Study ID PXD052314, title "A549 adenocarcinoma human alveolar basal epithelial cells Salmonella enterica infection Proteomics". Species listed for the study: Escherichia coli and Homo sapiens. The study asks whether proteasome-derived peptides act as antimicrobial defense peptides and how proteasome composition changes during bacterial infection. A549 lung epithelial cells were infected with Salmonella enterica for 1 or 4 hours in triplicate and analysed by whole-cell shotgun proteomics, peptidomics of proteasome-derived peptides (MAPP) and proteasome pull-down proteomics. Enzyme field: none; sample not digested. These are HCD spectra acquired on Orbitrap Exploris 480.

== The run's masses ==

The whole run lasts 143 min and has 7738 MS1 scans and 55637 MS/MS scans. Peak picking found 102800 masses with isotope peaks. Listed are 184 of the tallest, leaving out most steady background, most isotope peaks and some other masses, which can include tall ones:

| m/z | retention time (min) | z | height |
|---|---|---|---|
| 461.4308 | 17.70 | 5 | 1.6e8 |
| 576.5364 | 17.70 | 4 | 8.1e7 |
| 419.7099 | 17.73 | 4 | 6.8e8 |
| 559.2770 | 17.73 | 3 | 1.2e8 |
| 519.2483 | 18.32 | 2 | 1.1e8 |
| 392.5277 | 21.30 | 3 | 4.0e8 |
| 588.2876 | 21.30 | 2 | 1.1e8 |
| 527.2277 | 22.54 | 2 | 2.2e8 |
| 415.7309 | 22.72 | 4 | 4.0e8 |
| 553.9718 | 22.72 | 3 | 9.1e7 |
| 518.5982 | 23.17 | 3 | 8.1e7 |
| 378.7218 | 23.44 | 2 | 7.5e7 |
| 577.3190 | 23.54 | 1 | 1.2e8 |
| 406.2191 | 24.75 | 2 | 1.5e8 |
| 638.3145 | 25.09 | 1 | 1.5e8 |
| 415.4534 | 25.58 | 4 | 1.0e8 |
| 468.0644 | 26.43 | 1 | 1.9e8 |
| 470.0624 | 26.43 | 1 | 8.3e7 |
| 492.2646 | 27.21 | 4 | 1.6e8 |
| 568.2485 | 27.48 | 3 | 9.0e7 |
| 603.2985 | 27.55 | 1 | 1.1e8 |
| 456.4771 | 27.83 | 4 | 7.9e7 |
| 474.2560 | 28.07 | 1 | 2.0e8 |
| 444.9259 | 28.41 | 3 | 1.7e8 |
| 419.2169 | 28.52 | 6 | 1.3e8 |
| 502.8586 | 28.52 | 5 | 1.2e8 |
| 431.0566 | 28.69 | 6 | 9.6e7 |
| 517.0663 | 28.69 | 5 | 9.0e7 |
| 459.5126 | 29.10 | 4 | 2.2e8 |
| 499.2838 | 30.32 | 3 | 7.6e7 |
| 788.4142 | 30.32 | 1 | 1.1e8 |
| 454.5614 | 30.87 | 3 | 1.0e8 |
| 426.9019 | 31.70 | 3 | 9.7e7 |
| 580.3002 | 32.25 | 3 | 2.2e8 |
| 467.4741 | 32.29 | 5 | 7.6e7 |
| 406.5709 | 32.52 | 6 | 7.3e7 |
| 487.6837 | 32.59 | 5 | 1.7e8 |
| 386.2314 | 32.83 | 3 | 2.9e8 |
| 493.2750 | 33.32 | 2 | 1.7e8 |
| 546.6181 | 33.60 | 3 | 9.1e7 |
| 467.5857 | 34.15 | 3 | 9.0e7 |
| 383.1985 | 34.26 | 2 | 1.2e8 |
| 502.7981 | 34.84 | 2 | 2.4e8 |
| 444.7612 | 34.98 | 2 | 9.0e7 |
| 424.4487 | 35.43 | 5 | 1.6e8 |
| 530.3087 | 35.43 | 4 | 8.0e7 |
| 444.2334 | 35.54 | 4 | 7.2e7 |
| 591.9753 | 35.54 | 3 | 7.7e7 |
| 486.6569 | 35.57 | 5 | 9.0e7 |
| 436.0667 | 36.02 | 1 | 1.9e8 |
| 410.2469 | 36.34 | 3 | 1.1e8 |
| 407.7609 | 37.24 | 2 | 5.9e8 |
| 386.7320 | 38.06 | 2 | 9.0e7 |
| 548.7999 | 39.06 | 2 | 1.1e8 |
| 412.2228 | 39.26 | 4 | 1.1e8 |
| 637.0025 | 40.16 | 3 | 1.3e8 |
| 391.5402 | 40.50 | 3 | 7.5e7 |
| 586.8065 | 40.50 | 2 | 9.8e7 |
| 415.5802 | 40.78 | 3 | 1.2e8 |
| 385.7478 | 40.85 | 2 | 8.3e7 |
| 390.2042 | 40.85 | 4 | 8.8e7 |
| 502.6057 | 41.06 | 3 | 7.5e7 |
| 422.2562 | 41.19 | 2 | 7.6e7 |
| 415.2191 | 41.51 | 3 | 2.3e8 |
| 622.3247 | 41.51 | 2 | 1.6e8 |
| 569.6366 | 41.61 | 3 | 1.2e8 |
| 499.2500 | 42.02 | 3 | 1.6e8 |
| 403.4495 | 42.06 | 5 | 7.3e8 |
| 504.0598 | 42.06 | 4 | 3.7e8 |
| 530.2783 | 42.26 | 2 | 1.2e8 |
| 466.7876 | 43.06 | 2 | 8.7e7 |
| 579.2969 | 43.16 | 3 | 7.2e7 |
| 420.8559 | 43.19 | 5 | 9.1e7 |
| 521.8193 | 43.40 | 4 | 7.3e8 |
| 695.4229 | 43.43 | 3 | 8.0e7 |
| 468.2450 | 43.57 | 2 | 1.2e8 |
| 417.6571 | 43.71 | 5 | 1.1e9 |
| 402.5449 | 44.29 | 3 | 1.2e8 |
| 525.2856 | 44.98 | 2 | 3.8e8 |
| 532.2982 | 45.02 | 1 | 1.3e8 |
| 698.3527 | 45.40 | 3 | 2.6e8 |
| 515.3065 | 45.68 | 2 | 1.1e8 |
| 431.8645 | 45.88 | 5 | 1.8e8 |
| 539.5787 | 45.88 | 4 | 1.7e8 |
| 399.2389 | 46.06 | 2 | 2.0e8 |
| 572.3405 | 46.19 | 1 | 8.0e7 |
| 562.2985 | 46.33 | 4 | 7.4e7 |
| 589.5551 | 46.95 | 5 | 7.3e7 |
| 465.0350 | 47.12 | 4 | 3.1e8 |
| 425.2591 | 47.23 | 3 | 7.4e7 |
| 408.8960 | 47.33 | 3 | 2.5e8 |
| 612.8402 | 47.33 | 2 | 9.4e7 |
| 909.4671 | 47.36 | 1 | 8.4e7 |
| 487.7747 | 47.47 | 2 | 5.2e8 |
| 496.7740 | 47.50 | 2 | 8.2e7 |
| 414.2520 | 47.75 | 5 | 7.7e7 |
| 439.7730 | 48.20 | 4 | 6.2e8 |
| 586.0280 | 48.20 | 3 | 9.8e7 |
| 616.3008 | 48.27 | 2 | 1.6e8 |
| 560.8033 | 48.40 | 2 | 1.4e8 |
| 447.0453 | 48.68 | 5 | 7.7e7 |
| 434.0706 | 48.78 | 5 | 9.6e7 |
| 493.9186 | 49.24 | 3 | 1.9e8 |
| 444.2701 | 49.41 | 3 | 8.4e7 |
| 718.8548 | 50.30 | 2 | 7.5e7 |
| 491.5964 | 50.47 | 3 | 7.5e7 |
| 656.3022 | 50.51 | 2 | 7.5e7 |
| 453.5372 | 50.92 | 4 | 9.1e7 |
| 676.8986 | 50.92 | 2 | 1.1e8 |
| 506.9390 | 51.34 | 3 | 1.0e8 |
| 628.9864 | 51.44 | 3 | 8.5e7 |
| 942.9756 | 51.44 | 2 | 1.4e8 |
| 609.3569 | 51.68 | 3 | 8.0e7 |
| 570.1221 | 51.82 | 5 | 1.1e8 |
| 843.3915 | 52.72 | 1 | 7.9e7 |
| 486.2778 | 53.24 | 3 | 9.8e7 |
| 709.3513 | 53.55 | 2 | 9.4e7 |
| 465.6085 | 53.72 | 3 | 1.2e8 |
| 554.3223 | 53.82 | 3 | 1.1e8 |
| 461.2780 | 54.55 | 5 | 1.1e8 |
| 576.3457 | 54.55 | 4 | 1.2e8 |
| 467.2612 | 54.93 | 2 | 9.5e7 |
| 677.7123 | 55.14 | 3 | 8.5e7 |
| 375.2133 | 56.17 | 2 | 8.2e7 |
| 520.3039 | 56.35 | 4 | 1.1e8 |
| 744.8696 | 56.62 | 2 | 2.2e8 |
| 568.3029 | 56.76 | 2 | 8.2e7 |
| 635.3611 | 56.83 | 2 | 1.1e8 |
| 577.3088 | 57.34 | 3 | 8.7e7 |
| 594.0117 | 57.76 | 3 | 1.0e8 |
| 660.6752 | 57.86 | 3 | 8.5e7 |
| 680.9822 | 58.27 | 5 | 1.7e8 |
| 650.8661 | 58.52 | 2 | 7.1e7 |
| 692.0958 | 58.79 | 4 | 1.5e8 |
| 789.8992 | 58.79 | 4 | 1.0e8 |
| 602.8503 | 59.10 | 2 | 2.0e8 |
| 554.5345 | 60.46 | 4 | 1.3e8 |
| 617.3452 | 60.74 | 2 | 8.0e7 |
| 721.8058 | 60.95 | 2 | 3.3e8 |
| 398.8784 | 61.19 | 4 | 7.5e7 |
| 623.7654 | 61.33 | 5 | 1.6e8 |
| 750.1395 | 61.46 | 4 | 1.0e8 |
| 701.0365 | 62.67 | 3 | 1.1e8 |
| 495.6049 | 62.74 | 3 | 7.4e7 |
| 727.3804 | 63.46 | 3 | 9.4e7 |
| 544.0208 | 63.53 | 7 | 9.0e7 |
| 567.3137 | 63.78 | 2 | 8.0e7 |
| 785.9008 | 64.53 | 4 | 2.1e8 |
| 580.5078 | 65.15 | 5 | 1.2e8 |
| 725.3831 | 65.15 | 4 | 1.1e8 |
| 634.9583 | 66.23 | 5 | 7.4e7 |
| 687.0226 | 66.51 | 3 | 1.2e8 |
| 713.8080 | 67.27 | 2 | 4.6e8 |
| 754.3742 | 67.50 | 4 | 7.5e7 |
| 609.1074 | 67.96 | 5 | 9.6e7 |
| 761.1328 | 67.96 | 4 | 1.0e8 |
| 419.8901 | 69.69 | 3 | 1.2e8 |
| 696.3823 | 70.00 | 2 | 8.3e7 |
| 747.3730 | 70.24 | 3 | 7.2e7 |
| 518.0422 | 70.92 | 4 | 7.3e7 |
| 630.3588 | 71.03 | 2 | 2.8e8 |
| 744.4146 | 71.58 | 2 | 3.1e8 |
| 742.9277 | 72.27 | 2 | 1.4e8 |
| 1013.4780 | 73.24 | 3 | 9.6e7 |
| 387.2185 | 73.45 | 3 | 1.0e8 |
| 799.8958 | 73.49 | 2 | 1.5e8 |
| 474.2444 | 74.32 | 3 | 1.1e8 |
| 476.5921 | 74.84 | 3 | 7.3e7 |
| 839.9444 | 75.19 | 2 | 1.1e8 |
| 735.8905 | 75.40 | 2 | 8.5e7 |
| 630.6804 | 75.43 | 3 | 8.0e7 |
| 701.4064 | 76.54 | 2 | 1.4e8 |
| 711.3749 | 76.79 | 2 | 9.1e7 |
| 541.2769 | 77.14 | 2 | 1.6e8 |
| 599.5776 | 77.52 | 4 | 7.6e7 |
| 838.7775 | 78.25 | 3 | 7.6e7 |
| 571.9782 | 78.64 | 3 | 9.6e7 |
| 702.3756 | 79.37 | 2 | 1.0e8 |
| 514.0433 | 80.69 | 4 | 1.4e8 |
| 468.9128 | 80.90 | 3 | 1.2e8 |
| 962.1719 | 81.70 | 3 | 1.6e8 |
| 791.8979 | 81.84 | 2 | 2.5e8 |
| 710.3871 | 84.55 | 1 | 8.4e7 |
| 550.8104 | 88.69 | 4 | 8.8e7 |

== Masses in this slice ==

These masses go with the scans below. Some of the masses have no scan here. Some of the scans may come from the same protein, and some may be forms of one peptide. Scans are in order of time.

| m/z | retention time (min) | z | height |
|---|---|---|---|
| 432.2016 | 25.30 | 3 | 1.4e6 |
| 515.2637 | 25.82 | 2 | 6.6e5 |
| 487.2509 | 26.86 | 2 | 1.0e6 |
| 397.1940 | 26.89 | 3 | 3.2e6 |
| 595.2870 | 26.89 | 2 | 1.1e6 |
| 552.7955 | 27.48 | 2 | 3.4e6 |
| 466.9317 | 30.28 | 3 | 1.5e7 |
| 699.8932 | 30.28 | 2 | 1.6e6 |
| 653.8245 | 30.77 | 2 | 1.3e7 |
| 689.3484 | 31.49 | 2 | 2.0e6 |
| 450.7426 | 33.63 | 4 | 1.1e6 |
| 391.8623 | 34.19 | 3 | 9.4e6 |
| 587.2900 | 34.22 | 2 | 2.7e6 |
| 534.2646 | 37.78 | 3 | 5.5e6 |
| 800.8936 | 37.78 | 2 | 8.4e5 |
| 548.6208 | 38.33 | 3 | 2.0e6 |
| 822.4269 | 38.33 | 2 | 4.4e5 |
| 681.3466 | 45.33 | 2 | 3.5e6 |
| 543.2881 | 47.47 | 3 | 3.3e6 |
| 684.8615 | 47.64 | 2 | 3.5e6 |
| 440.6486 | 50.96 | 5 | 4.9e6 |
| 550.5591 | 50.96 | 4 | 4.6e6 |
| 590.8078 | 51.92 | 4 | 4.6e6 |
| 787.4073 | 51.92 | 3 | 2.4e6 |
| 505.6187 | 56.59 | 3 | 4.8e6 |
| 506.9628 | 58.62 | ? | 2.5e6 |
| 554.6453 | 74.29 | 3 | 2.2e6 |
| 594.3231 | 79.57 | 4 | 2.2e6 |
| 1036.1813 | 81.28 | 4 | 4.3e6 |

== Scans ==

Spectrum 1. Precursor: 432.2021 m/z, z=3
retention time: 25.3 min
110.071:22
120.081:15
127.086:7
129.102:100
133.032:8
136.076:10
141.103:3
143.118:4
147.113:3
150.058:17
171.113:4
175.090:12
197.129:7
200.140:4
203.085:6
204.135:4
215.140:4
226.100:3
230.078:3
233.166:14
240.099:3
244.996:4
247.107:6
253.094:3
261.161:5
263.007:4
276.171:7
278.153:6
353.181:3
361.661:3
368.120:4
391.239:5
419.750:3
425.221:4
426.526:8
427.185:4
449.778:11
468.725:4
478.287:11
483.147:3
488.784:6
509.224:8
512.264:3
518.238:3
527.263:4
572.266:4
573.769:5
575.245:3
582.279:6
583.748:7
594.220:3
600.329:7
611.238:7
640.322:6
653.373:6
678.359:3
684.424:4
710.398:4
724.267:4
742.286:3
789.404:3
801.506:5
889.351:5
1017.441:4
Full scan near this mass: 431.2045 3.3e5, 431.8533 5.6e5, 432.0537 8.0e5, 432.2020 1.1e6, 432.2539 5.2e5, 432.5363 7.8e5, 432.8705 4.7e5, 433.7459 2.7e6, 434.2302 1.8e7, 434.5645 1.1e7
Assigned peaks:
y1 +M 150.058
y2 +K 278.153
y3 +F 425.221
y7++ 468.725
y9++ +DD 583.748
b5 611.238
b8 +KMF 1017.441
b8++ 509.224
y9-NH3++ 575.245
b4-NH3++ 240.099
b5-NH3 594.220
b6-NH3++ 361.661
b7-NH3++ 427.185
prec-NH3+++ 426.526
int DDH 368.120
int DDHD 483.147
immonium H 110.071
immonium F 120.081
Ranked matches:
* KDDHDKMFKM, probability 99%

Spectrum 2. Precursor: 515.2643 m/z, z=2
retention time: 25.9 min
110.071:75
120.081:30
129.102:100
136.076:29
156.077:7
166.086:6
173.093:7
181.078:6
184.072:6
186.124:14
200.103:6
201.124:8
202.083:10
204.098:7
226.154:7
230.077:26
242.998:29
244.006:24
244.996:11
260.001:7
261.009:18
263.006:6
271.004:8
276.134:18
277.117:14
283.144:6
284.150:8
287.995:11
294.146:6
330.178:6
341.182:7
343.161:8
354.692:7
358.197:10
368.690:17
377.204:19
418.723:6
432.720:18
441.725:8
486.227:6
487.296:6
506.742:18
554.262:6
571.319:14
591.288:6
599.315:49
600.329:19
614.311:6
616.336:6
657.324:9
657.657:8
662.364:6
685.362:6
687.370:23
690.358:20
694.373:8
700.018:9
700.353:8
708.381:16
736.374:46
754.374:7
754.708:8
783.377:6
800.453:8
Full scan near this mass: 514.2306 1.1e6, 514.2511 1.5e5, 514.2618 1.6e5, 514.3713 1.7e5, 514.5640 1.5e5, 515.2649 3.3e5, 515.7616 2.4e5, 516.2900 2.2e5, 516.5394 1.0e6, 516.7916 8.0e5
Assigned peaks:
y3 +PLE 358.197
y6 +GGK 600.329
y7 +S 687.370
y8 +I 800.453
b2 +ND 230.077
b3 +I 343.161
a2 202.083
Ranked matches:
* NDISGGKPLE, probability 45%
* EAAAVGASPASV, probability 5%
* none of these, probability 50%

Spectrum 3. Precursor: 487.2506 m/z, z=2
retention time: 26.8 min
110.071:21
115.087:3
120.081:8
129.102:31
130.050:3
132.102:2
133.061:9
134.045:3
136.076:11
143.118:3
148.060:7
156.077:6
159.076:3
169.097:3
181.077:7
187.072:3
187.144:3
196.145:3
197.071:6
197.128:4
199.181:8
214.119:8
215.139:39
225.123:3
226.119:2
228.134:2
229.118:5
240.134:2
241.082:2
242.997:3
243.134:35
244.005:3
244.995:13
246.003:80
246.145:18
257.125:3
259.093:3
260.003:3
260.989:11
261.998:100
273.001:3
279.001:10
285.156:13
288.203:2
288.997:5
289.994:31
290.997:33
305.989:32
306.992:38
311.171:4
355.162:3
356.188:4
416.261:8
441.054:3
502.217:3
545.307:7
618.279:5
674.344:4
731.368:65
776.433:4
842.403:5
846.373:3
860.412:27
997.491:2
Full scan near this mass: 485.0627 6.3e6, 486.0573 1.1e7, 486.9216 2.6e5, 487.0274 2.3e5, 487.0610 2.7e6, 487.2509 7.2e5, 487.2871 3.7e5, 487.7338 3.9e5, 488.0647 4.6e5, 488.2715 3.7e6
Assigned peaks:
y1 +L 132.102
y2 +R 288.203
y3 +Q 416.261
y4 +E 545.307
y5 +E 674.344
y6 +G 731.368
y7 +E 860.412
b2 +LE 243.134
b7 842.403
b2-H2O 225.123
a2 215.139
Ranked matches:
* LEGEEQRL, probability 99%

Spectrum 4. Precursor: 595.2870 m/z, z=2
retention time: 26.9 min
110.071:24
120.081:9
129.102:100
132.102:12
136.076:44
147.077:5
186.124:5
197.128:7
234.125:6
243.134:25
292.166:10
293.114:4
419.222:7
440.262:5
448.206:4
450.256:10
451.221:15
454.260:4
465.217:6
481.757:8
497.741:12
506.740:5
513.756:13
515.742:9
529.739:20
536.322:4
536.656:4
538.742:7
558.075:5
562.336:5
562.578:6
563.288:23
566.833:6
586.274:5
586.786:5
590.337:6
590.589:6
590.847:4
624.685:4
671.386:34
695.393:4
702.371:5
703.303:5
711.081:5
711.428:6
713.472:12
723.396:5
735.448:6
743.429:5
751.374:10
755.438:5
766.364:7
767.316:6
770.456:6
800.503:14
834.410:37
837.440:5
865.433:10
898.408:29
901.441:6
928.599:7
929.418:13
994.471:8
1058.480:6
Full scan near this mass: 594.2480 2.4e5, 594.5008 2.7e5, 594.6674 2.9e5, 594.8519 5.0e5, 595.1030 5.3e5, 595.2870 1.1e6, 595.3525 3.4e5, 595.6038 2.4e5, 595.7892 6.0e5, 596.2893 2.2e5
Assigned peaks:
y1 +L 132.102
y6 751.374
y7 +M[Oxidation] 898.408
y8++ +K 513.756
b2 +YK 292.166
b6 766.364
b7++ +Y 465.217
b8 +E 1058.480
b8++ 529.739
y2-H2O 243.134
y7-CH4SO 834.410
y8-CH4SO++ 481.757
b6-CH4SO 702.371
b7-CH4SO 865.433
b8-CH4SO 994.471
prec-CH4SO++ 563.288
immonium Y 136.076
Ranked matches:
* YKM[Oxidation]RNGYEL, probability 99%

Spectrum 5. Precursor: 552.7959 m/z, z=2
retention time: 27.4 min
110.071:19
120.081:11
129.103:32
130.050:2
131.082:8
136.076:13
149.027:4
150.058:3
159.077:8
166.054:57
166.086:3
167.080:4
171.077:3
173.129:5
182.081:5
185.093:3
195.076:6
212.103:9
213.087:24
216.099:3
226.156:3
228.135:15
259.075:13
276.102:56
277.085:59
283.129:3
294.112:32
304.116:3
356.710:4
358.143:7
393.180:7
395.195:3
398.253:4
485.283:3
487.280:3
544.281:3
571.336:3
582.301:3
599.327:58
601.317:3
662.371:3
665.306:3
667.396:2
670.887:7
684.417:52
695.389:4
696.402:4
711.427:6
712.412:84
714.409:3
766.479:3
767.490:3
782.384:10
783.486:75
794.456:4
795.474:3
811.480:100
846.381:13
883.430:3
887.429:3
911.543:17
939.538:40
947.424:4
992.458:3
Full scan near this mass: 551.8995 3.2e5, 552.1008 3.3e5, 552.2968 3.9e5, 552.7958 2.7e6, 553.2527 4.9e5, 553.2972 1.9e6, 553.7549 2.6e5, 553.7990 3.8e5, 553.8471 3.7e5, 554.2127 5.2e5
Assigned peaks:
y1 +M[Oxidation] 166.054
y2 +Q 294.112
y3 +V 393.180
b4 398.253
b5 +S 485.283
b6 +N 599.327
b7 +I 712.412
b7++ 356.710
b8 +V 811.480
b9 +Q 939.538
y2-H2O 276.102
y2-NH3 277.085
b6-NH3 582.301
b7-NH3 695.389
b8-NH3 794.456
a6 571.336
a7 684.417
a8 783.486
a9 911.543
prec-NH3++ 544.281
int AS-CO 131.082
int AS 159.077
int NI 228.135
Ranked matches:
* RVAASNIVQM[Oxidation], probability 99%

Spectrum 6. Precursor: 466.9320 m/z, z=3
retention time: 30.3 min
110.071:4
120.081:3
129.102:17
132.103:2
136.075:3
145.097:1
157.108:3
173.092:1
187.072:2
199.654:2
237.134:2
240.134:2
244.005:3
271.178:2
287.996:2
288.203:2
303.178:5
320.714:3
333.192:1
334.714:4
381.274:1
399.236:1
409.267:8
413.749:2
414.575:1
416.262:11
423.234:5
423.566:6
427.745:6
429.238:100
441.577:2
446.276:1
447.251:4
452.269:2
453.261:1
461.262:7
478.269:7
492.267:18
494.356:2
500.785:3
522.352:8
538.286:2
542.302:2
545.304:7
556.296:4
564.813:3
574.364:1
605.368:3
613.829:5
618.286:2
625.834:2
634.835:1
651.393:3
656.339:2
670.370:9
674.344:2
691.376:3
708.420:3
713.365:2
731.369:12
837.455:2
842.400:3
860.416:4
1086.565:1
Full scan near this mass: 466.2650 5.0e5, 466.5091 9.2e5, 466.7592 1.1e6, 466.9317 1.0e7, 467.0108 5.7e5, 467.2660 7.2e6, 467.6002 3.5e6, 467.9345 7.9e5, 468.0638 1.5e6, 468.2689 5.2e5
Against scan 3, the neutral mass is about 425.29 Da heavier. Shared peaks include scan 3's y1, y2, y3, y4, y5, y6 and y7.
Assigned peaks:
y1 +L 132.103
y2 +R 288.203
y3 +Q 416.262
y4 +E 545.304
y5 +E 674.344
y6 +G 731.369
y7 +E 860.416
b2++ +RR 157.108
b5++ +LLE 334.714
b7++ +GE 427.745
b8++ +E 492.267
b9++ +Q 556.296
y2-NH3 271.178
y3-NH3 399.236
y5-H2O 656.339
y6-H2O 713.365
y7-H2O 842.400
b3-NH3 409.267
b4-NH3 522.352
b5-NH3 651.393
b6-NH3 708.420
b7-NH3 837.455
b10-NH3++ 625.834
prec-NH3+++ 461.262
Ranked matches:
* RRLLEGEEQRL, probability 99%

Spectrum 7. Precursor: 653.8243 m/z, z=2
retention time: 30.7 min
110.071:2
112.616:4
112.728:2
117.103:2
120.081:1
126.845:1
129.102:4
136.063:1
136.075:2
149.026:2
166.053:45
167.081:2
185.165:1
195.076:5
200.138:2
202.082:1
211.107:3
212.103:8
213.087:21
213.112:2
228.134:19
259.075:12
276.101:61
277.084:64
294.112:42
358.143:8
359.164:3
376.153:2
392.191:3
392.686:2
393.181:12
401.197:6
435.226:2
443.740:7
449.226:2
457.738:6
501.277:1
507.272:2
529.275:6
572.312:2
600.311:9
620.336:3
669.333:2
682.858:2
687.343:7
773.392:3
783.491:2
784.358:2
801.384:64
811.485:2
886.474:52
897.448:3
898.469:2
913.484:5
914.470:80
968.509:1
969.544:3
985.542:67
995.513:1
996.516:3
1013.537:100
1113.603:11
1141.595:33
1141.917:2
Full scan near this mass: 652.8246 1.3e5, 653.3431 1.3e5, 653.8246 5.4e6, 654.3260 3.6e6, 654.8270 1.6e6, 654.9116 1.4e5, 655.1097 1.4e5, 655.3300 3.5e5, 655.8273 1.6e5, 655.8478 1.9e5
Against scan 5, the neutral mass is about 202.06 Da heavier. Shared peaks include scan 5's y1, y2 and y3. Moved by the same mass, divided by the ion's charge: scan 5's b4 to 600.311 (b6 here), b5 to 687.343 (b7 here), b6 to 801.384 (b8 here), b7 to 914.470 (b9 here), b7++ to 457.738 (b9++ here).
Assigned peaks:
y1 +M[Oxidation] 166.053
y2 +Q 294.112
y3 +V 393.181
b3 +SDR 359.164
b5 +VA 529.275
b6 +A 600.311
b7 +S 687.343
b8 +N 801.384
b8++ 401.197
b9 +I 914.470
b9++ 457.738
b10 +V 1013.537
b10++ 507.272
b11 +Q 1141.595
y2-H2O 276.101
y2-NH3 277.084
y3-NH3 376.153
b7-H2O 669.333
b8-NH3 784.358
b8-H2O++ 392.191
b8-NH3++ 392.686
b9-NH3 897.448
b9-NH3++ 449.226
b10-NH3 996.516
a5 501.277
a6 572.312
a8 773.392
a9 886.474
a10 985.542
a11 1113.603
int NI-CO 200.138
int SN 202.082
int NI 228.134
Ranked matches:
* SDRVAASNIVQM[Oxidation], probability 99%

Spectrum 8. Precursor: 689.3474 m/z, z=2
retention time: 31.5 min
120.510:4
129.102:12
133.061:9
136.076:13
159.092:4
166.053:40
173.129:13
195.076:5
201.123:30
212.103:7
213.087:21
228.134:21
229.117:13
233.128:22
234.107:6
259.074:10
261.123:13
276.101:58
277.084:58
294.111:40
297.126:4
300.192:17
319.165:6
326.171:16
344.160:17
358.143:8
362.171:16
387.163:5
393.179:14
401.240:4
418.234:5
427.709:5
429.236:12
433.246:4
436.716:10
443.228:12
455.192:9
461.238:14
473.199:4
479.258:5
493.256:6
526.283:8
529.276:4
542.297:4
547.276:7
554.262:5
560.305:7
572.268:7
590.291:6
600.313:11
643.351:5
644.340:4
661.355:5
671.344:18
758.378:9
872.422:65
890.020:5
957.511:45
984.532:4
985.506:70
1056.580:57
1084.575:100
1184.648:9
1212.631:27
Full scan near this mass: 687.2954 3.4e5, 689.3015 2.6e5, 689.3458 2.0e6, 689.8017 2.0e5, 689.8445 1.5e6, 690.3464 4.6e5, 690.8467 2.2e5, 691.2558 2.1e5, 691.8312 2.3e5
Against scan 7, the neutral mass is about 71.05 Da heavier. The peaks in common include that scan's y1, y2 and y3. Moved by the same mass, divided by the ion's charge: that scan's b5 to 600.313 (b6 here), b6 to 671.344 (b7 here), b7 to 758.378 (b8 here), b8 to 872.422 (b9 here), b8++ to 436.716 (b9++ here).
Assigned peaks:
y1 +M[Oxidation] 166.053
y2 +Q 294.111
y3 +V 393.179
b5 529.276
b6 +A 600.313
b7 +A 671.344
b8 +S 758.378
b9 +N 872.422
b9++ 436.716
b10 +I 985.506
b10++ 493.256
b11 +V 1084.575
b12 +Q 1212.631
y2-H2O 276.101
y2-NH3 277.084
b9-H2O++ 427.709
a7 643.351
a10 957.511
a11 1056.580
int NI 228.134
Ranked matches:
* ASDRVAASNIVQM[Oxidation], probability 90%

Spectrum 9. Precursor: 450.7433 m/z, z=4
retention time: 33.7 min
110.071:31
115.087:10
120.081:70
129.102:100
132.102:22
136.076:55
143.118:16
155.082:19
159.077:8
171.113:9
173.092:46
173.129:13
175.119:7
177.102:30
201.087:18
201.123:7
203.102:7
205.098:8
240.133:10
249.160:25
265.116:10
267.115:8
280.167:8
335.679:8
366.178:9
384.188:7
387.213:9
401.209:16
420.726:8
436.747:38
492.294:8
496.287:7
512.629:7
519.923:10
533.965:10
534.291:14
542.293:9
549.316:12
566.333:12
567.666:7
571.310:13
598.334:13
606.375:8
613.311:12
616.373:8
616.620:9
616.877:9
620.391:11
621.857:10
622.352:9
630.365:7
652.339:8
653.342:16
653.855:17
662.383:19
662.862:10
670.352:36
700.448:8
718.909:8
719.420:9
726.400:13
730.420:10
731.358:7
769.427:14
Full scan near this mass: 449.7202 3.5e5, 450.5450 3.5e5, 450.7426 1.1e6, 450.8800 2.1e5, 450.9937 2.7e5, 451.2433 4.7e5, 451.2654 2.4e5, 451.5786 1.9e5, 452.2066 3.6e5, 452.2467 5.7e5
Assigned peaks:
y1 +R 175.119
y4 +YKM[Oxidation] 613.311
y5 +L 726.400
y8++ +NVQ 534.291
y9++ +K 598.334
y11++ +IQ 718.909
y12+++ +Y 533.965
b2 +AE 201.087
y4-CH4SO 549.316
y9-CH4SO++ 566.333
y10-NH3++ 653.855
a2 173.092
immonium Y 136.076
Ranked matches:
* AEYIQKNVQLYKM[Oxidation]R, probability 99%

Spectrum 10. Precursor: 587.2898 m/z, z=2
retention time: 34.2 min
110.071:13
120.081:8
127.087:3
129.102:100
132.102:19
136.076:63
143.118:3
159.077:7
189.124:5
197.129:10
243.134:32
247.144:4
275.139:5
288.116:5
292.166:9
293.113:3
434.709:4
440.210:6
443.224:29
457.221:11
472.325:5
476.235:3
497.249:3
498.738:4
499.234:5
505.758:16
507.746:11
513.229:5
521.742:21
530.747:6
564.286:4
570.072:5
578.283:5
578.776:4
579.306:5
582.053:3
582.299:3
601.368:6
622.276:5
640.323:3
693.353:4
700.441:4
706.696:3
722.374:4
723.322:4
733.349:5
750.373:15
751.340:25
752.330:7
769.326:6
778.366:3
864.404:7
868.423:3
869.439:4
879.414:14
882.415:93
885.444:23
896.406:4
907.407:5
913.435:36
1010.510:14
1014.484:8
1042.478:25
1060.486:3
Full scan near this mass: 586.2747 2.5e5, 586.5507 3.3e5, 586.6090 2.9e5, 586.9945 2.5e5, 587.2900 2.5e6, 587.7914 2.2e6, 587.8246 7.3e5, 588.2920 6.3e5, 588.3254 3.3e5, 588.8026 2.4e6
Against scan 4, the neutral mass is about 15.99 Da lighter. Recurring here: scan 4's b2 and y1. Shifted by that mass, divided by the ion's charge: that scan's b6 to 750.373, b7++ to 457.221, b8 to 1042.478, b8++ to 521.742, y7 to 882.415.
Assigned peaks:
y1 +L 132.102
y7 882.415
y8 +K 1010.510
y8++ 505.758
b2 +YK 292.166
b4 +MR 579.306
b5 +N 693.353
b6 +G 750.373
b7 +Y 913.435
b7++ 457.221
b8 +E 1042.478
b8++ 521.742
y2-H2O 243.134
y7-H2O 864.404
y8-NH3++ 497.249
b2-NH3 275.139
b6-NH3 733.349
b7-NH3 896.406
b8-NH3++ 513.229
a6 722.374
a7 885.444
a8 1014.484
prec-H2O++ 578.283
prec-NH3++ 578.776
int YE 293.113
immonium Y 136.076
Ranked matches:
* YKMRNGYEL, probability 99%

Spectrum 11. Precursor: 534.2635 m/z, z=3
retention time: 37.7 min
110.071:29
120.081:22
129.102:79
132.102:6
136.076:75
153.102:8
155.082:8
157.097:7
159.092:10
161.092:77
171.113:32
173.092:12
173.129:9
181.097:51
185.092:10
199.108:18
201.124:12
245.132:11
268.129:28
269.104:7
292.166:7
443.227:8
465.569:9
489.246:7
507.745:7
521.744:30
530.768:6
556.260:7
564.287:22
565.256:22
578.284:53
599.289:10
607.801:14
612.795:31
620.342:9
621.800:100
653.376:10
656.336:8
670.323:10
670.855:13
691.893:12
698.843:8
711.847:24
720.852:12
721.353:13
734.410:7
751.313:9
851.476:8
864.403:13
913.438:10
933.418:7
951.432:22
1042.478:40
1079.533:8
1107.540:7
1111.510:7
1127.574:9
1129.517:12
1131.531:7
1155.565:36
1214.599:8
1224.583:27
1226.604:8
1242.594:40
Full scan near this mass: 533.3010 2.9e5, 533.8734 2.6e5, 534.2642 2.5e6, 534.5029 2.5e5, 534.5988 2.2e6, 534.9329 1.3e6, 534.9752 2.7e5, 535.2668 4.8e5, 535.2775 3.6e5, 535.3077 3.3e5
Against scan 10, the neutral mass is about 427.20 Da heavier. Recurring here: that scan's b2, b7, b8 and b8++.
Assigned peaks:
y2 +AA 161.092
b2 +YK 292.166
b7 913.438
b8 +E 1042.478
b8++ 521.744
b9 +L 1155.565
b9++ 578.284
b10 +S 1242.594
b10++ 621.800
b11++ +P 670.323
b12++ +T 720.852
b10-H2O 1224.583
b10-H2O++ 612.795
b12-H2O++ 711.847
a9 1127.574
a10 1214.599
int TA-H2O 155.082
int SP-CO 157.097
int PT-CO 171.113
int TA 173.092
int LS-CO 173.129
int PT-H2O 181.097
int SP 185.092
int PT 199.108
int LS 201.124
immonium Y 136.076
b12++ iso1 721.353
Ranked matches:
* YKMRNGYELSPTAA, probability 95%

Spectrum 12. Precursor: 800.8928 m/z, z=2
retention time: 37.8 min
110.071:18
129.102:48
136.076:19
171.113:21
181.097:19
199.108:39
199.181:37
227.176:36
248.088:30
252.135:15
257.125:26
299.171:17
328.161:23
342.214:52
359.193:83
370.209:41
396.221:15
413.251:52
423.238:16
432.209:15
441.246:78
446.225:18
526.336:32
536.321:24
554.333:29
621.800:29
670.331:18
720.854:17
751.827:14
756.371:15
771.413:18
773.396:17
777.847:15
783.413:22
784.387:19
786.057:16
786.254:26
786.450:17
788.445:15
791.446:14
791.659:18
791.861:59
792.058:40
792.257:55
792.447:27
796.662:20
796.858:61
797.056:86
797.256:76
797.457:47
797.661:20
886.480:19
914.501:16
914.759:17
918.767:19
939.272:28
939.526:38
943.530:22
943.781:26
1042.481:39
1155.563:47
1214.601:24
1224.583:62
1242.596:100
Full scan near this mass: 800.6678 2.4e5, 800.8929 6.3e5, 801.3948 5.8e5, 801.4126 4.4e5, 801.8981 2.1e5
Same neutral mass as scan 11, at another charge and at about the same time. The peaks in common include that scan's b8, b9, b10, b10++, b11++ and b12++.
Assigned peaks:
y4 359.193
y5 +S 446.225
b8 1042.481
b9 +L 1155.563
b10 +S 1242.596
b10++ 621.800
b11++ +P 670.331
b12++ +T 720.854
b13++ +A 756.371
b10-H2O 1224.583
a10 1214.601
immonium Y 136.076
Ranked matches:
* YKMRNGYELSPTAA, probability 90%

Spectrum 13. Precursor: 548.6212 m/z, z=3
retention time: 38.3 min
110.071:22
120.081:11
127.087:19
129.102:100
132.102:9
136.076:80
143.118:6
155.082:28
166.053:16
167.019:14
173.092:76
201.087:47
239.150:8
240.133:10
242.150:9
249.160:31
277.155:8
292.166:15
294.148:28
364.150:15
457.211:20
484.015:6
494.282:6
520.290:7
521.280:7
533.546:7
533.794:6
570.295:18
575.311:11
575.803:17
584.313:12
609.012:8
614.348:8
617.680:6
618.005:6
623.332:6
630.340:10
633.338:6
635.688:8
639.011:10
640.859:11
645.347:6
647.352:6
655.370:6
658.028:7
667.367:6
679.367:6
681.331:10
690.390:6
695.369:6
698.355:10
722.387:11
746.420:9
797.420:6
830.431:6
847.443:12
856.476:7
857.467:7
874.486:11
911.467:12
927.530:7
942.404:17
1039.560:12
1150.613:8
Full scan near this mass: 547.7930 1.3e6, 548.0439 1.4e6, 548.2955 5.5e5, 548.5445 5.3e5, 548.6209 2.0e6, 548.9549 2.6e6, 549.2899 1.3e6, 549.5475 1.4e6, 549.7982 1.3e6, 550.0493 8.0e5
Against scan 9, this peptide measures about 156.10 Da lighter. Shared peaks include scan 9's b2. Moved by the same mass, divided by the ion's charge: that scan's y4 to 457.211 (y3 here), y5 to 570.295 (y4 here), y9++ to 520.290 (y8++ here), y11++ to 640.859 (y10++ here).
Assigned peaks:
y1 +M[Oxidation] 166.053
y2 +K 294.148
y3 +Y 457.211
y4 +L 570.295
y5 +Q 698.355
y6 +V 797.420
y7 +N 911.467
y8 +K 1039.560
y8++ 520.290
y9++ +Q 584.313
y10++ +I 640.859
y11++ +Y 722.387
b2 +AE 201.087
b3 +Y 364.150
y5-NH3 681.331
y9-NH3++ 575.803
y11-CH4SO++ 690.390
a2 173.092
int IQ 242.150
int YI-CO 249.160
int YI 277.155
int YK 292.166
immonium Y 136.076
Ranked matches:
* AEYIQKNVQLYKM[Oxidation], probability 99%

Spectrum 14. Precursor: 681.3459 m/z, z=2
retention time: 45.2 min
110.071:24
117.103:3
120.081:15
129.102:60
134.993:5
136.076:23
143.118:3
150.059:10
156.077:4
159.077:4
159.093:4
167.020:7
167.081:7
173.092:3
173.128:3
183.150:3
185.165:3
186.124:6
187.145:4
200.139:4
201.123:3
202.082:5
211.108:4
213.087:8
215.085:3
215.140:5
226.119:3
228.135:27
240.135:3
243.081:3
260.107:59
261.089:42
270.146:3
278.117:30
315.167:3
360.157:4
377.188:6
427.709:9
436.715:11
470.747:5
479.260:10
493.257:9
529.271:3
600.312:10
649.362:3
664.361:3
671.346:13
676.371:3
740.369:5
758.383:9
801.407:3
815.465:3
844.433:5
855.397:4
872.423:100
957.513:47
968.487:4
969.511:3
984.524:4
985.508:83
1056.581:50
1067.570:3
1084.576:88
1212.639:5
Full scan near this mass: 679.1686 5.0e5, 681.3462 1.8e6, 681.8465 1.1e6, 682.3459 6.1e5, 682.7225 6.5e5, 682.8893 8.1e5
Against scan 8, the neutral mass is about 16.00 Da lighter. Shared peaks include that scan's b7, b8, b9, b9++, b10, b10++, b11 and b12.
Assigned peaks:
y1 +M 150.059
y2 +Q 278.117
y3 +V 377.188
b2 +AS 159.077
b5 +DRV 529.271
b6 +A 600.312
b7 +A 671.346
b8 +S 758.383
b9 +N 872.423
b9++ 436.715
b10 +I 985.508
b10++ 493.257
b11 +V 1084.576
b12 +Q 1212.639
y2-H2O 260.107
y2-NH3 261.089
y3-NH3 360.157
b8-H2O 740.369
b9-NH3 855.397
b9-H2O++ 427.709
b10-NH3 968.487
a9 844.433
a10 957.513
a11 1056.581
int NI-CO 200.139
int SN 202.082
int NI 228.135
int SNI 315.167
Ranked matches:
* ASDRVAASNIVQM, probability 99%

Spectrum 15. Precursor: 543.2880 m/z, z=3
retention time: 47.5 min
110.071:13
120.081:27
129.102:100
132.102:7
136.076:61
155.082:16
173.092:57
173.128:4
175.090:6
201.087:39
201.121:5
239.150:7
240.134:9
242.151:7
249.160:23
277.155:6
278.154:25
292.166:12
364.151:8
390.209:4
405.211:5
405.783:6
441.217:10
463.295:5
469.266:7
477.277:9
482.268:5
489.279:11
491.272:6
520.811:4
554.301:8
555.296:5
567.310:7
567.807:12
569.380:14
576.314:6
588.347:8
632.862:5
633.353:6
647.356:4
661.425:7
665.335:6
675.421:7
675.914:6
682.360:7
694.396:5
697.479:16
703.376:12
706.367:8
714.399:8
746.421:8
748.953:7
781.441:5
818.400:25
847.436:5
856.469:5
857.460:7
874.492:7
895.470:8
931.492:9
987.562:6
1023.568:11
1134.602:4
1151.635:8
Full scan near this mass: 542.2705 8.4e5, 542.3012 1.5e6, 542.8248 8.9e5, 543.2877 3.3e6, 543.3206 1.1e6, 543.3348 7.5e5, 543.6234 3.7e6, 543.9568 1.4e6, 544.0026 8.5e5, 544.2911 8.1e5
Compared with scan 13, this peptide measures about 16.00 Da lighter. Recurring here: scan 13's b2 and b3. Moved by the same mass: that scan's y2 to 278.154, y3 to 441.217, y4 to 554.301, y5 to 682.360, y7 to 895.470.
Assigned peaks:
y2 +KM 278.154
y3 +Y 441.217
y4 +L 554.301
y5 +Q 682.360
y7 +NV 895.470
y8 +K 1023.568
y9 +Q 1151.635
y9++ 576.314
y10++ +I 632.862
y11++ +Y 714.399
b2 +AE 201.087
b3 +Y 364.151
b7 847.436
y5-NH3 665.335
y9-NH3 1134.602
y9-NH3++ 567.807
a2 173.092
int YIQ 405.211
immonium Y 136.076
Ranked matches:
* AEYIQKNVQLYKM, probability 99%

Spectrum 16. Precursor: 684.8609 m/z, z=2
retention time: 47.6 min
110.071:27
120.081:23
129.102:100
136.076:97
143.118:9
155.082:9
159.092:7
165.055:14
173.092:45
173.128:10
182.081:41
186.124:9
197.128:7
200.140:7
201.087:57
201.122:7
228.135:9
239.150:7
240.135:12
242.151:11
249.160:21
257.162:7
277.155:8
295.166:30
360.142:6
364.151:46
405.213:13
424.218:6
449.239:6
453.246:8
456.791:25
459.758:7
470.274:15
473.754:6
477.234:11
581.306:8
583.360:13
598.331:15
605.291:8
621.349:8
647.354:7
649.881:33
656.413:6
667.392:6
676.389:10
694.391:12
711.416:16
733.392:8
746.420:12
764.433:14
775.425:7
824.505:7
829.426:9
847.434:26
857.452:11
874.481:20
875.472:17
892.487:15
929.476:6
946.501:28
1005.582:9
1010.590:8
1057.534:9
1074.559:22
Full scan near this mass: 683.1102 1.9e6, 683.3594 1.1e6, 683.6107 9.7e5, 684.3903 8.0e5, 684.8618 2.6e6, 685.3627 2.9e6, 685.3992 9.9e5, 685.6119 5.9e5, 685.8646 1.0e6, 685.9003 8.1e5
Compared with scan 15, this peptide measures about 259.13 Da lighter. Recurring here: that scan's b2, b3 and b7. Shifted by that mass: that scan's y3 to 182.081 (y1 here), y4 to 295.166 (y2 here), y8 to 764.433 (y6 here), y9 to 892.487 (y7 here).
Assigned peaks:
y1 +Y 182.081
y2 +L 295.166
y6 764.433
y7 +Q 892.487
y8 +I 1005.582
b2 +AE 201.087
b3 +Y 364.151
b4 +I 477.234
b5 +Q 605.291
b6 +K 733.392
b7 +N 847.434
b7++ 424.218
b8 +V 946.501
b8++ 473.754
b9 +Q 1074.559
y2-H2O 277.155
y3-H2O 405.213
b7-H2O 829.426
b8-NH3 929.476
b9-NH3 1057.534
a2 173.092
a4 449.239
int VQ-CO 200.140
int VQ 228.135
int IQ 242.151
int QK 257.162
int QKNV 470.274
immonium Y 136.076
Ranked matches:
* AEYIQKNVQLY, probability 99%

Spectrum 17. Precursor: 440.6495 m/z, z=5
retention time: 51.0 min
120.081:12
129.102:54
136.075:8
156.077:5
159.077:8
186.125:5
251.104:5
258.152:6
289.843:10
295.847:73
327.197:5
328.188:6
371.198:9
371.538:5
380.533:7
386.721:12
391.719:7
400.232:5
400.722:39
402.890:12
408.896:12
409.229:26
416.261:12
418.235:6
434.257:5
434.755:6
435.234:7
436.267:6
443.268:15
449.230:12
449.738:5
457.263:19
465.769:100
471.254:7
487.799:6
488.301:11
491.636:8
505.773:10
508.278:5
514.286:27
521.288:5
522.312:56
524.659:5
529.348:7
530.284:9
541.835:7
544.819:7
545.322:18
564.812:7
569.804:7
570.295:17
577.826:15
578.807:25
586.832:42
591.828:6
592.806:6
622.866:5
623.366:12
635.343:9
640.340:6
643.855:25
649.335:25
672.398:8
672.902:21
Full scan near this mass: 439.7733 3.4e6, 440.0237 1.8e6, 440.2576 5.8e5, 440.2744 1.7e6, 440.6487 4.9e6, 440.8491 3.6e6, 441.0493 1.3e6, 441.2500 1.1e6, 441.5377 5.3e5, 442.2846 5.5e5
Assigned peaks:
y3 +QRL 416.261
y4 +I 529.348
y7++ +NRM 465.769
y8++ +L 522.312
y9++ +E 586.832
y10++ +N 643.855
b6++ 400.722
b7++ +I 457.263
b8++ +N 514.286
b9++ +E 578.807
y6-NH3++ 400.232
y9-H2O++ 577.826
b5-H2O++ 327.197
b6-H2O++ 391.719
b8-NH3++ 505.773
b9-H2O++ 569.804
b9-NH3++ 570.295
Ranked matches:
* RRTKEEINELNRMIQRL, probability 90%

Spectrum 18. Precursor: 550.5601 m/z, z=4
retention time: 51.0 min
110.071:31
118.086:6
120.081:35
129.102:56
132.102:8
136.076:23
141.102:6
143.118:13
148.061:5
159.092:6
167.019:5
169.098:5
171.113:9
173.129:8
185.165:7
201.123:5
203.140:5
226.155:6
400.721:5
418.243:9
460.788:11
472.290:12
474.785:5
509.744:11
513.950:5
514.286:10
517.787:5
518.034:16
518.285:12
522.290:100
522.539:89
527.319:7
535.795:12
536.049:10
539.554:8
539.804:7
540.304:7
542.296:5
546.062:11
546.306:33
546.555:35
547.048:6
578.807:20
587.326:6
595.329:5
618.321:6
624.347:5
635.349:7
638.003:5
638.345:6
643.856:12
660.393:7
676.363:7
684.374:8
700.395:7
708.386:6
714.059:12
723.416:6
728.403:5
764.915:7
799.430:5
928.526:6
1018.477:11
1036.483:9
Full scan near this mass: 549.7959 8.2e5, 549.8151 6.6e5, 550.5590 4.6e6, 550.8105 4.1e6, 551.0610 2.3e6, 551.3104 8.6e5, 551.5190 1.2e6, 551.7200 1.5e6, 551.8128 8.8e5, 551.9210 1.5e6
The same neutral mass as scan 17, at another charge and at about the same time. The peaks in common include scan 17's b6++, b8++, b9++ and y10++.
Assigned peaks:
y1 +L 132.102
y5 660.393
y10++ 643.856
y11++ +I 700.395
y12++ +E 764.915
b6++ 400.721
b8++ +IN 514.286
b9++ +E 578.807
b10++ +L 635.349
b12+++ +NR 513.950
b14+++ +MI 595.329
b15+++ +Q 638.003
prec-H2O++++ 546.062
prec-NH3++++ 546.306
prec-NH3++++ iso1 546.555
Ranked matches:
* RRTKEEINELNRMIQRL, probability 99%

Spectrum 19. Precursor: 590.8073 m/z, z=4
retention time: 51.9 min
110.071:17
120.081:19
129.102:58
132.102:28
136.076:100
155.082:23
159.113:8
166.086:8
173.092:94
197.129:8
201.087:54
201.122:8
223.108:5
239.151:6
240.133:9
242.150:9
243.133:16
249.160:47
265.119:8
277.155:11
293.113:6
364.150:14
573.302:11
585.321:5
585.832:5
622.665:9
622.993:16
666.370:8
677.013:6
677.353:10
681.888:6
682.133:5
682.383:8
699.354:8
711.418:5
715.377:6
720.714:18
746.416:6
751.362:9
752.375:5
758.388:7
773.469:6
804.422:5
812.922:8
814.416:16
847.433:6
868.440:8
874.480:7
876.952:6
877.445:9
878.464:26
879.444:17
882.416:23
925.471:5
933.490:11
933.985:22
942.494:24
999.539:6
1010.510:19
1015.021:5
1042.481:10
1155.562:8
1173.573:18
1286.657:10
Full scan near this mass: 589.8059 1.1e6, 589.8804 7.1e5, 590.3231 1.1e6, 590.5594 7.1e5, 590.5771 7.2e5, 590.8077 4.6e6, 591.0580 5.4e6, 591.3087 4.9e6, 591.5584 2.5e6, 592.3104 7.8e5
Against scan 15, the neutral mass is about 732.36 Da heavier. Shared peaks include that scan's b2, b3 and b7. Shifted by that mass, divided by the ion's charge: that scan's y2 to 1010.510 (y8 here), y3 to 1173.573 (y9 here), y4 to 1286.657 (y10 here), y9++ to 942.494 (y15++ here).
Assigned peaks:
y1 +L 132.102
y7 882.416
y8 +K 1010.510
y9 +Y 1173.573
y10 +L 1286.657
y13++ +NVQ 814.416
y14++ +K 878.464
y15++ +Q 942.494
y17+++ +YI 720.714
b2 +AE 201.087
b3 +Y 364.150
b7 847.433
y2-H2O 243.133
y9-H2O 1155.562
y11-NH3++ 699.354
y15-H2O++ 933.490
y15-NH3++ 933.985
b6-H2O 715.377
b10-H2O++ 585.321
a2 173.092
int IQ 242.150
int YI-CO 249.160
int EY-CO 265.119
int YI 277.155
int EY 293.113
immonium Y 136.076
Ranked matches:
* AEYIQKNVQLYKMRNGYEL, probability 99%

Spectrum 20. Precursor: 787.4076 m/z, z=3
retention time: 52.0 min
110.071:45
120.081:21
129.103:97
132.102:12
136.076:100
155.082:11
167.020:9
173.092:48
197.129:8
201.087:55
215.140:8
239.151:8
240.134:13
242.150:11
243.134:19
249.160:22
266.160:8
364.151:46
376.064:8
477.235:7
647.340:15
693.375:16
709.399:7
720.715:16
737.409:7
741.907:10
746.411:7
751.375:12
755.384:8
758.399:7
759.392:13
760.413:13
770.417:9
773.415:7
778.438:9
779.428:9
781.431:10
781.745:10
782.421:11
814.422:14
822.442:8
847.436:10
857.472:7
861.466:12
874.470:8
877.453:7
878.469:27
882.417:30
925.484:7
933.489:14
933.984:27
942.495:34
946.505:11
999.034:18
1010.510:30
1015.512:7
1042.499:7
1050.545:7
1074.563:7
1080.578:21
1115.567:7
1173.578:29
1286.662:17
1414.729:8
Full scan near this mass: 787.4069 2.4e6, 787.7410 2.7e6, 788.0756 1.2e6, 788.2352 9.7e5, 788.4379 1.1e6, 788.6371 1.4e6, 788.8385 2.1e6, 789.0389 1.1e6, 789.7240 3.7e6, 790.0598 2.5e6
The same neutral mass as scan 19, in a different charge state and at about the same time. The peaks in common include that scan's y7, y8, y9, y10, y13++, y14++, y15++ and y17+++.
Assigned peaks:
y1 +L 132.102
y6 751.375
y7 +M 882.417
y8 +K 1010.510
y9 +Y 1173.578
y10 +L 1286.662
y11 +Q 1414.729
y13++ +NV 814.422
y14++ +K 878.469
y15++ +Q 942.495
y16++ +I 999.034
y17++ +Y 1080.578
y17+++ 720.715
b2 +AE 201.087
b3 +Y 364.151
b4 +I 477.235
b7 +QKN 847.436
b8 +V 946.505
b9 +Q 1074.563
b17++ 1050.545
y2-H2O 243.134
y15-H2O++ 933.489
y15-NH3++ 933.984
b14-H2O++ 874.470
a2 173.092
prec-NH3+++ 781.745
int IQ 242.150
immonium Y 136.076
Ranked matches:
* AEYIQKNVQLYKMRNGYEL, probability 99%

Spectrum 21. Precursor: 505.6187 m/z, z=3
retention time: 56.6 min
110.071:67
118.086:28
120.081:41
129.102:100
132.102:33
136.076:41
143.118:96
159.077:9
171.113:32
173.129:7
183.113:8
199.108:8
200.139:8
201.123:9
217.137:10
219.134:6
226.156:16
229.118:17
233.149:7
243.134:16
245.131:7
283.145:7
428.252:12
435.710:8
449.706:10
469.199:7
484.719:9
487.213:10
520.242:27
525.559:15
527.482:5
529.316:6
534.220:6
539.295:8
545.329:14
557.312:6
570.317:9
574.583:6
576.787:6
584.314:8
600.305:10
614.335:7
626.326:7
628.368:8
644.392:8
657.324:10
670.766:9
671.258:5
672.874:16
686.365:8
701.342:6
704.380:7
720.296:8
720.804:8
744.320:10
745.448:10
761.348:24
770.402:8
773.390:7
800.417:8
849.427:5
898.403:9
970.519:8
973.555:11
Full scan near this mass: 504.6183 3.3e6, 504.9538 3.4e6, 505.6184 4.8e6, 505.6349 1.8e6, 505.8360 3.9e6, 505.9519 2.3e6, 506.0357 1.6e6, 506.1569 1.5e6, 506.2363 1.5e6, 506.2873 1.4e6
Assigned peaks:
y1 +V 118.086
y5 545.329
y6 +V 644.392
y7 +T 745.448
y9 +DI 973.555
y13++ 672.874
b2 +GL 171.113
b7 657.324
b8 +I 770.402
b10 +TV 970.519
y2-H2O 229.118
a2 143.118
a3 200.139
int AKDI 428.252
Ranked matches:
* GLGDAKDITVKGLEV, probability 99%

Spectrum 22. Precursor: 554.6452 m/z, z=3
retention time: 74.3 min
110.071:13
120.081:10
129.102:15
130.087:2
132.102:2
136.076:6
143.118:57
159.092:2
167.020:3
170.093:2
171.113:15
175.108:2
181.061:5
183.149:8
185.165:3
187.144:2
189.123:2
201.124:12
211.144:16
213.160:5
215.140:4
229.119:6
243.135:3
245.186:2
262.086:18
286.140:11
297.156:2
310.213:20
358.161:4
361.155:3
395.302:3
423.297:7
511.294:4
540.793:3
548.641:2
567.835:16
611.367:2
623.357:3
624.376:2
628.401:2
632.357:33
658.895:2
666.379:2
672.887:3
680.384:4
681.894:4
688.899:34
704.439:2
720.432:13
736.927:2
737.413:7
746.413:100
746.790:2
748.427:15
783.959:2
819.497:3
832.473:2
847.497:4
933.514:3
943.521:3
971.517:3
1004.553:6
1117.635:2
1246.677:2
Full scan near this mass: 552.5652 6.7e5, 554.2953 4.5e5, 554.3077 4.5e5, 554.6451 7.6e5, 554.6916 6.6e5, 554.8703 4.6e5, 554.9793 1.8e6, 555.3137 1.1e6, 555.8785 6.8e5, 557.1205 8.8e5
Assigned peaks:
y8++ 511.294
y9++ +I 567.835
y10++ +E 632.357
y11++ +I 688.899
y12++ +D 746.413
b2 +GL 171.113
b3 +D 286.140
y2-H2O 243.135
y6-NH3 832.473
y7-NH3 933.514
y8-NH3 1004.553
y9-NH3 1117.635
y10-NH3 1246.677
y10-H2O++ 623.357
y11-NH3++ 680.384
y12-H2O++ 737.413
a2 143.118
prec-H2O+++ 548.641
int LD-CO 201.124
int LD 229.119
int DIE 358.161
immonium Y 136.076
Ranked matches:
* GLDIEIATYRRLLE, probability 90%

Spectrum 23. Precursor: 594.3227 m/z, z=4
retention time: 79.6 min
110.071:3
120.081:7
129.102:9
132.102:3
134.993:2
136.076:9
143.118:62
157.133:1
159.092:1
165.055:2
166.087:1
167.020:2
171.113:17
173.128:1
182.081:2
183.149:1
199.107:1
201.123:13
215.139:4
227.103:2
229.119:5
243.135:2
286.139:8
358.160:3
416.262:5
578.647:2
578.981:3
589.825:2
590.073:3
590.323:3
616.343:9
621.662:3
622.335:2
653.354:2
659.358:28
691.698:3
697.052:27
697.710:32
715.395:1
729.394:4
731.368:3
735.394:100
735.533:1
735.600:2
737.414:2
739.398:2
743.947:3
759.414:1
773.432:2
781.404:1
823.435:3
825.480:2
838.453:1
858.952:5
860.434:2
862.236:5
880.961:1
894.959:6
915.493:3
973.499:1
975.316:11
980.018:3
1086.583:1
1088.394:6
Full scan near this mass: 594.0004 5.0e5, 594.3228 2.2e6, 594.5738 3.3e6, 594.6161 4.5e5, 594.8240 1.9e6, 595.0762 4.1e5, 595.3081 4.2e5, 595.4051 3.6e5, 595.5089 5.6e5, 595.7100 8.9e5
Compared with scan 6, this peptide measures about 975.49 Da heavier. The peaks in common include scan 6's y1, y3 and y6. Shifted by that mass, divided by the ion's charge: scan 6's b7++ to 915.493 (b16++ here), b8++ to 980.018 (b17++ here).
Assigned peaks:
y1 +L 132.102
y3 +QR 416.262
y6 +GEE 731.368
y8 +LE 973.499
y9 +L 1086.583
y14+++ 578.647
y15+++ +I 616.343
y16+++ +E 659.358
y17+++ +I 697.052
y18+++ +D 735.394
b2 +GL 171.113
b3 +D 286.139
b16++ 915.493
b17++ +E 980.018
y13-NH3++ 823.435
y14-NH3++ 858.952
a2 143.118
prec-H2O++++ 589.825
prec-NH3++++ 590.073
int LD-CO 201.123
int IE-CO 215.139
int LD 229.119
int IE 243.135
int DIE 358.160
immonium Y 136.076
y14+++ iso1 578.981
prec-NH3++++ iso1 590.323
Ranked matches:
* GLDIEIATYRRLLEGEEQRL, probability 99%

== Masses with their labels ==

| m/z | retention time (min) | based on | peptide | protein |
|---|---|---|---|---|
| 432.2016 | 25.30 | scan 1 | KDDHDKMFKM | PSMB2 |
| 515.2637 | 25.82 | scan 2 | NDISGGKPLE (only a guess) | - |
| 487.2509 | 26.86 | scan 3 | LEGEEQRL | KRT83 (or a close relative), a contaminant |
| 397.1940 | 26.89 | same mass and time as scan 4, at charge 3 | YKM[Oxidation]RNGYEL | PSMB2 |
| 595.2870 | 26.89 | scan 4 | YKM[Oxidation]RNGYEL | PSMB2 |
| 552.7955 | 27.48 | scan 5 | RVAASNIVQM[Oxidation] | PSMB2 |
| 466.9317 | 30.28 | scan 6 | RRLLEGEEQRL | KRT83 (or a close relative), a contaminant |
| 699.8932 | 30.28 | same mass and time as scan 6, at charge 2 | RRLLEGEEQRL | KRT83 (or a close relative), a contaminant |
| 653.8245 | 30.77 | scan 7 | SDRVAASNIVQM[Oxidation] | PSMB2 |
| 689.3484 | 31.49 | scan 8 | ASDRVAASNIVQM[Oxidation] | PSMB2 |
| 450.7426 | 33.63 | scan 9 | AEYIQKNVQLYKM[Oxidation]R | PSMB2 |
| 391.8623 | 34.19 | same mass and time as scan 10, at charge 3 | YKMRNGYEL | PSMB2 |
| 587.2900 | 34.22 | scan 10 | YKMRNGYEL | PSMB2 |
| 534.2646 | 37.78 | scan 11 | YKMRNGYELSPTAA | PSMB2 |
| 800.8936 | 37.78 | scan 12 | YKMRNGYELSPTAA | PSMB2 |
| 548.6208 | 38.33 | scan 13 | AEYIQKNVQLYKM[Oxidation] | PSMB2 |
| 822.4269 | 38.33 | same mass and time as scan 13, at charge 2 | AEYIQKNVQLYKM[Oxidation] | PSMB2 |
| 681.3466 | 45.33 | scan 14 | ASDRVAASNIVQM | PSMB2 |
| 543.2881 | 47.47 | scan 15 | AEYIQKNVQLYKM | PSMB2 |
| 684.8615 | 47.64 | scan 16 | AEYIQKNVQLY | PSMB2 |
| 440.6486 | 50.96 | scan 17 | RRTKEEINELNRMIQRL | KRT83 (or a close relative), a contaminant |
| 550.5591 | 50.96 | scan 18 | RRTKEEINELNRMIQRL | KRT83 (or a close relative), a contaminant |
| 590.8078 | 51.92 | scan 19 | AEYIQKNVQLYKMRNGYEL | PSMB2 |
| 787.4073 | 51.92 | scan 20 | AEYIQKNVQLYKMRNGYEL | PSMB2 |
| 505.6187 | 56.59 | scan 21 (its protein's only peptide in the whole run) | GLGDAKDITVKGLEV | DPH5 (rests on one peptide) |
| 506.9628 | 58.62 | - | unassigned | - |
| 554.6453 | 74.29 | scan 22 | GLDIEIATYRRLLE | KRT83 (or a close relative), a contaminant |
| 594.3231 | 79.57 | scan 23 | GLDIEIATYRRLLEGEEQRL | KRT83 (or a close relative), a contaminant |
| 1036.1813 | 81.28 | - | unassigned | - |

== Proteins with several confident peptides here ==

- Scans 1, 4, 5, 7, 8, 9, 10, 11, 12, 13, 14, 15, 16, 19 and 20: 10 peptides of Proteasome subunit beta type-2 (PSMB2, P49721). These scans cover residues 16-38 and 57-80 of its 201 residues.
- Scans 3, 6, 17, 18, 22 and 23: 5 peptides of Keratin, type II cuticular Hb3 (KRT83, P78385), a common contaminant. These scans cover residues 321-337 and 403-422 of its 493 residues. Each could also come from a close relative.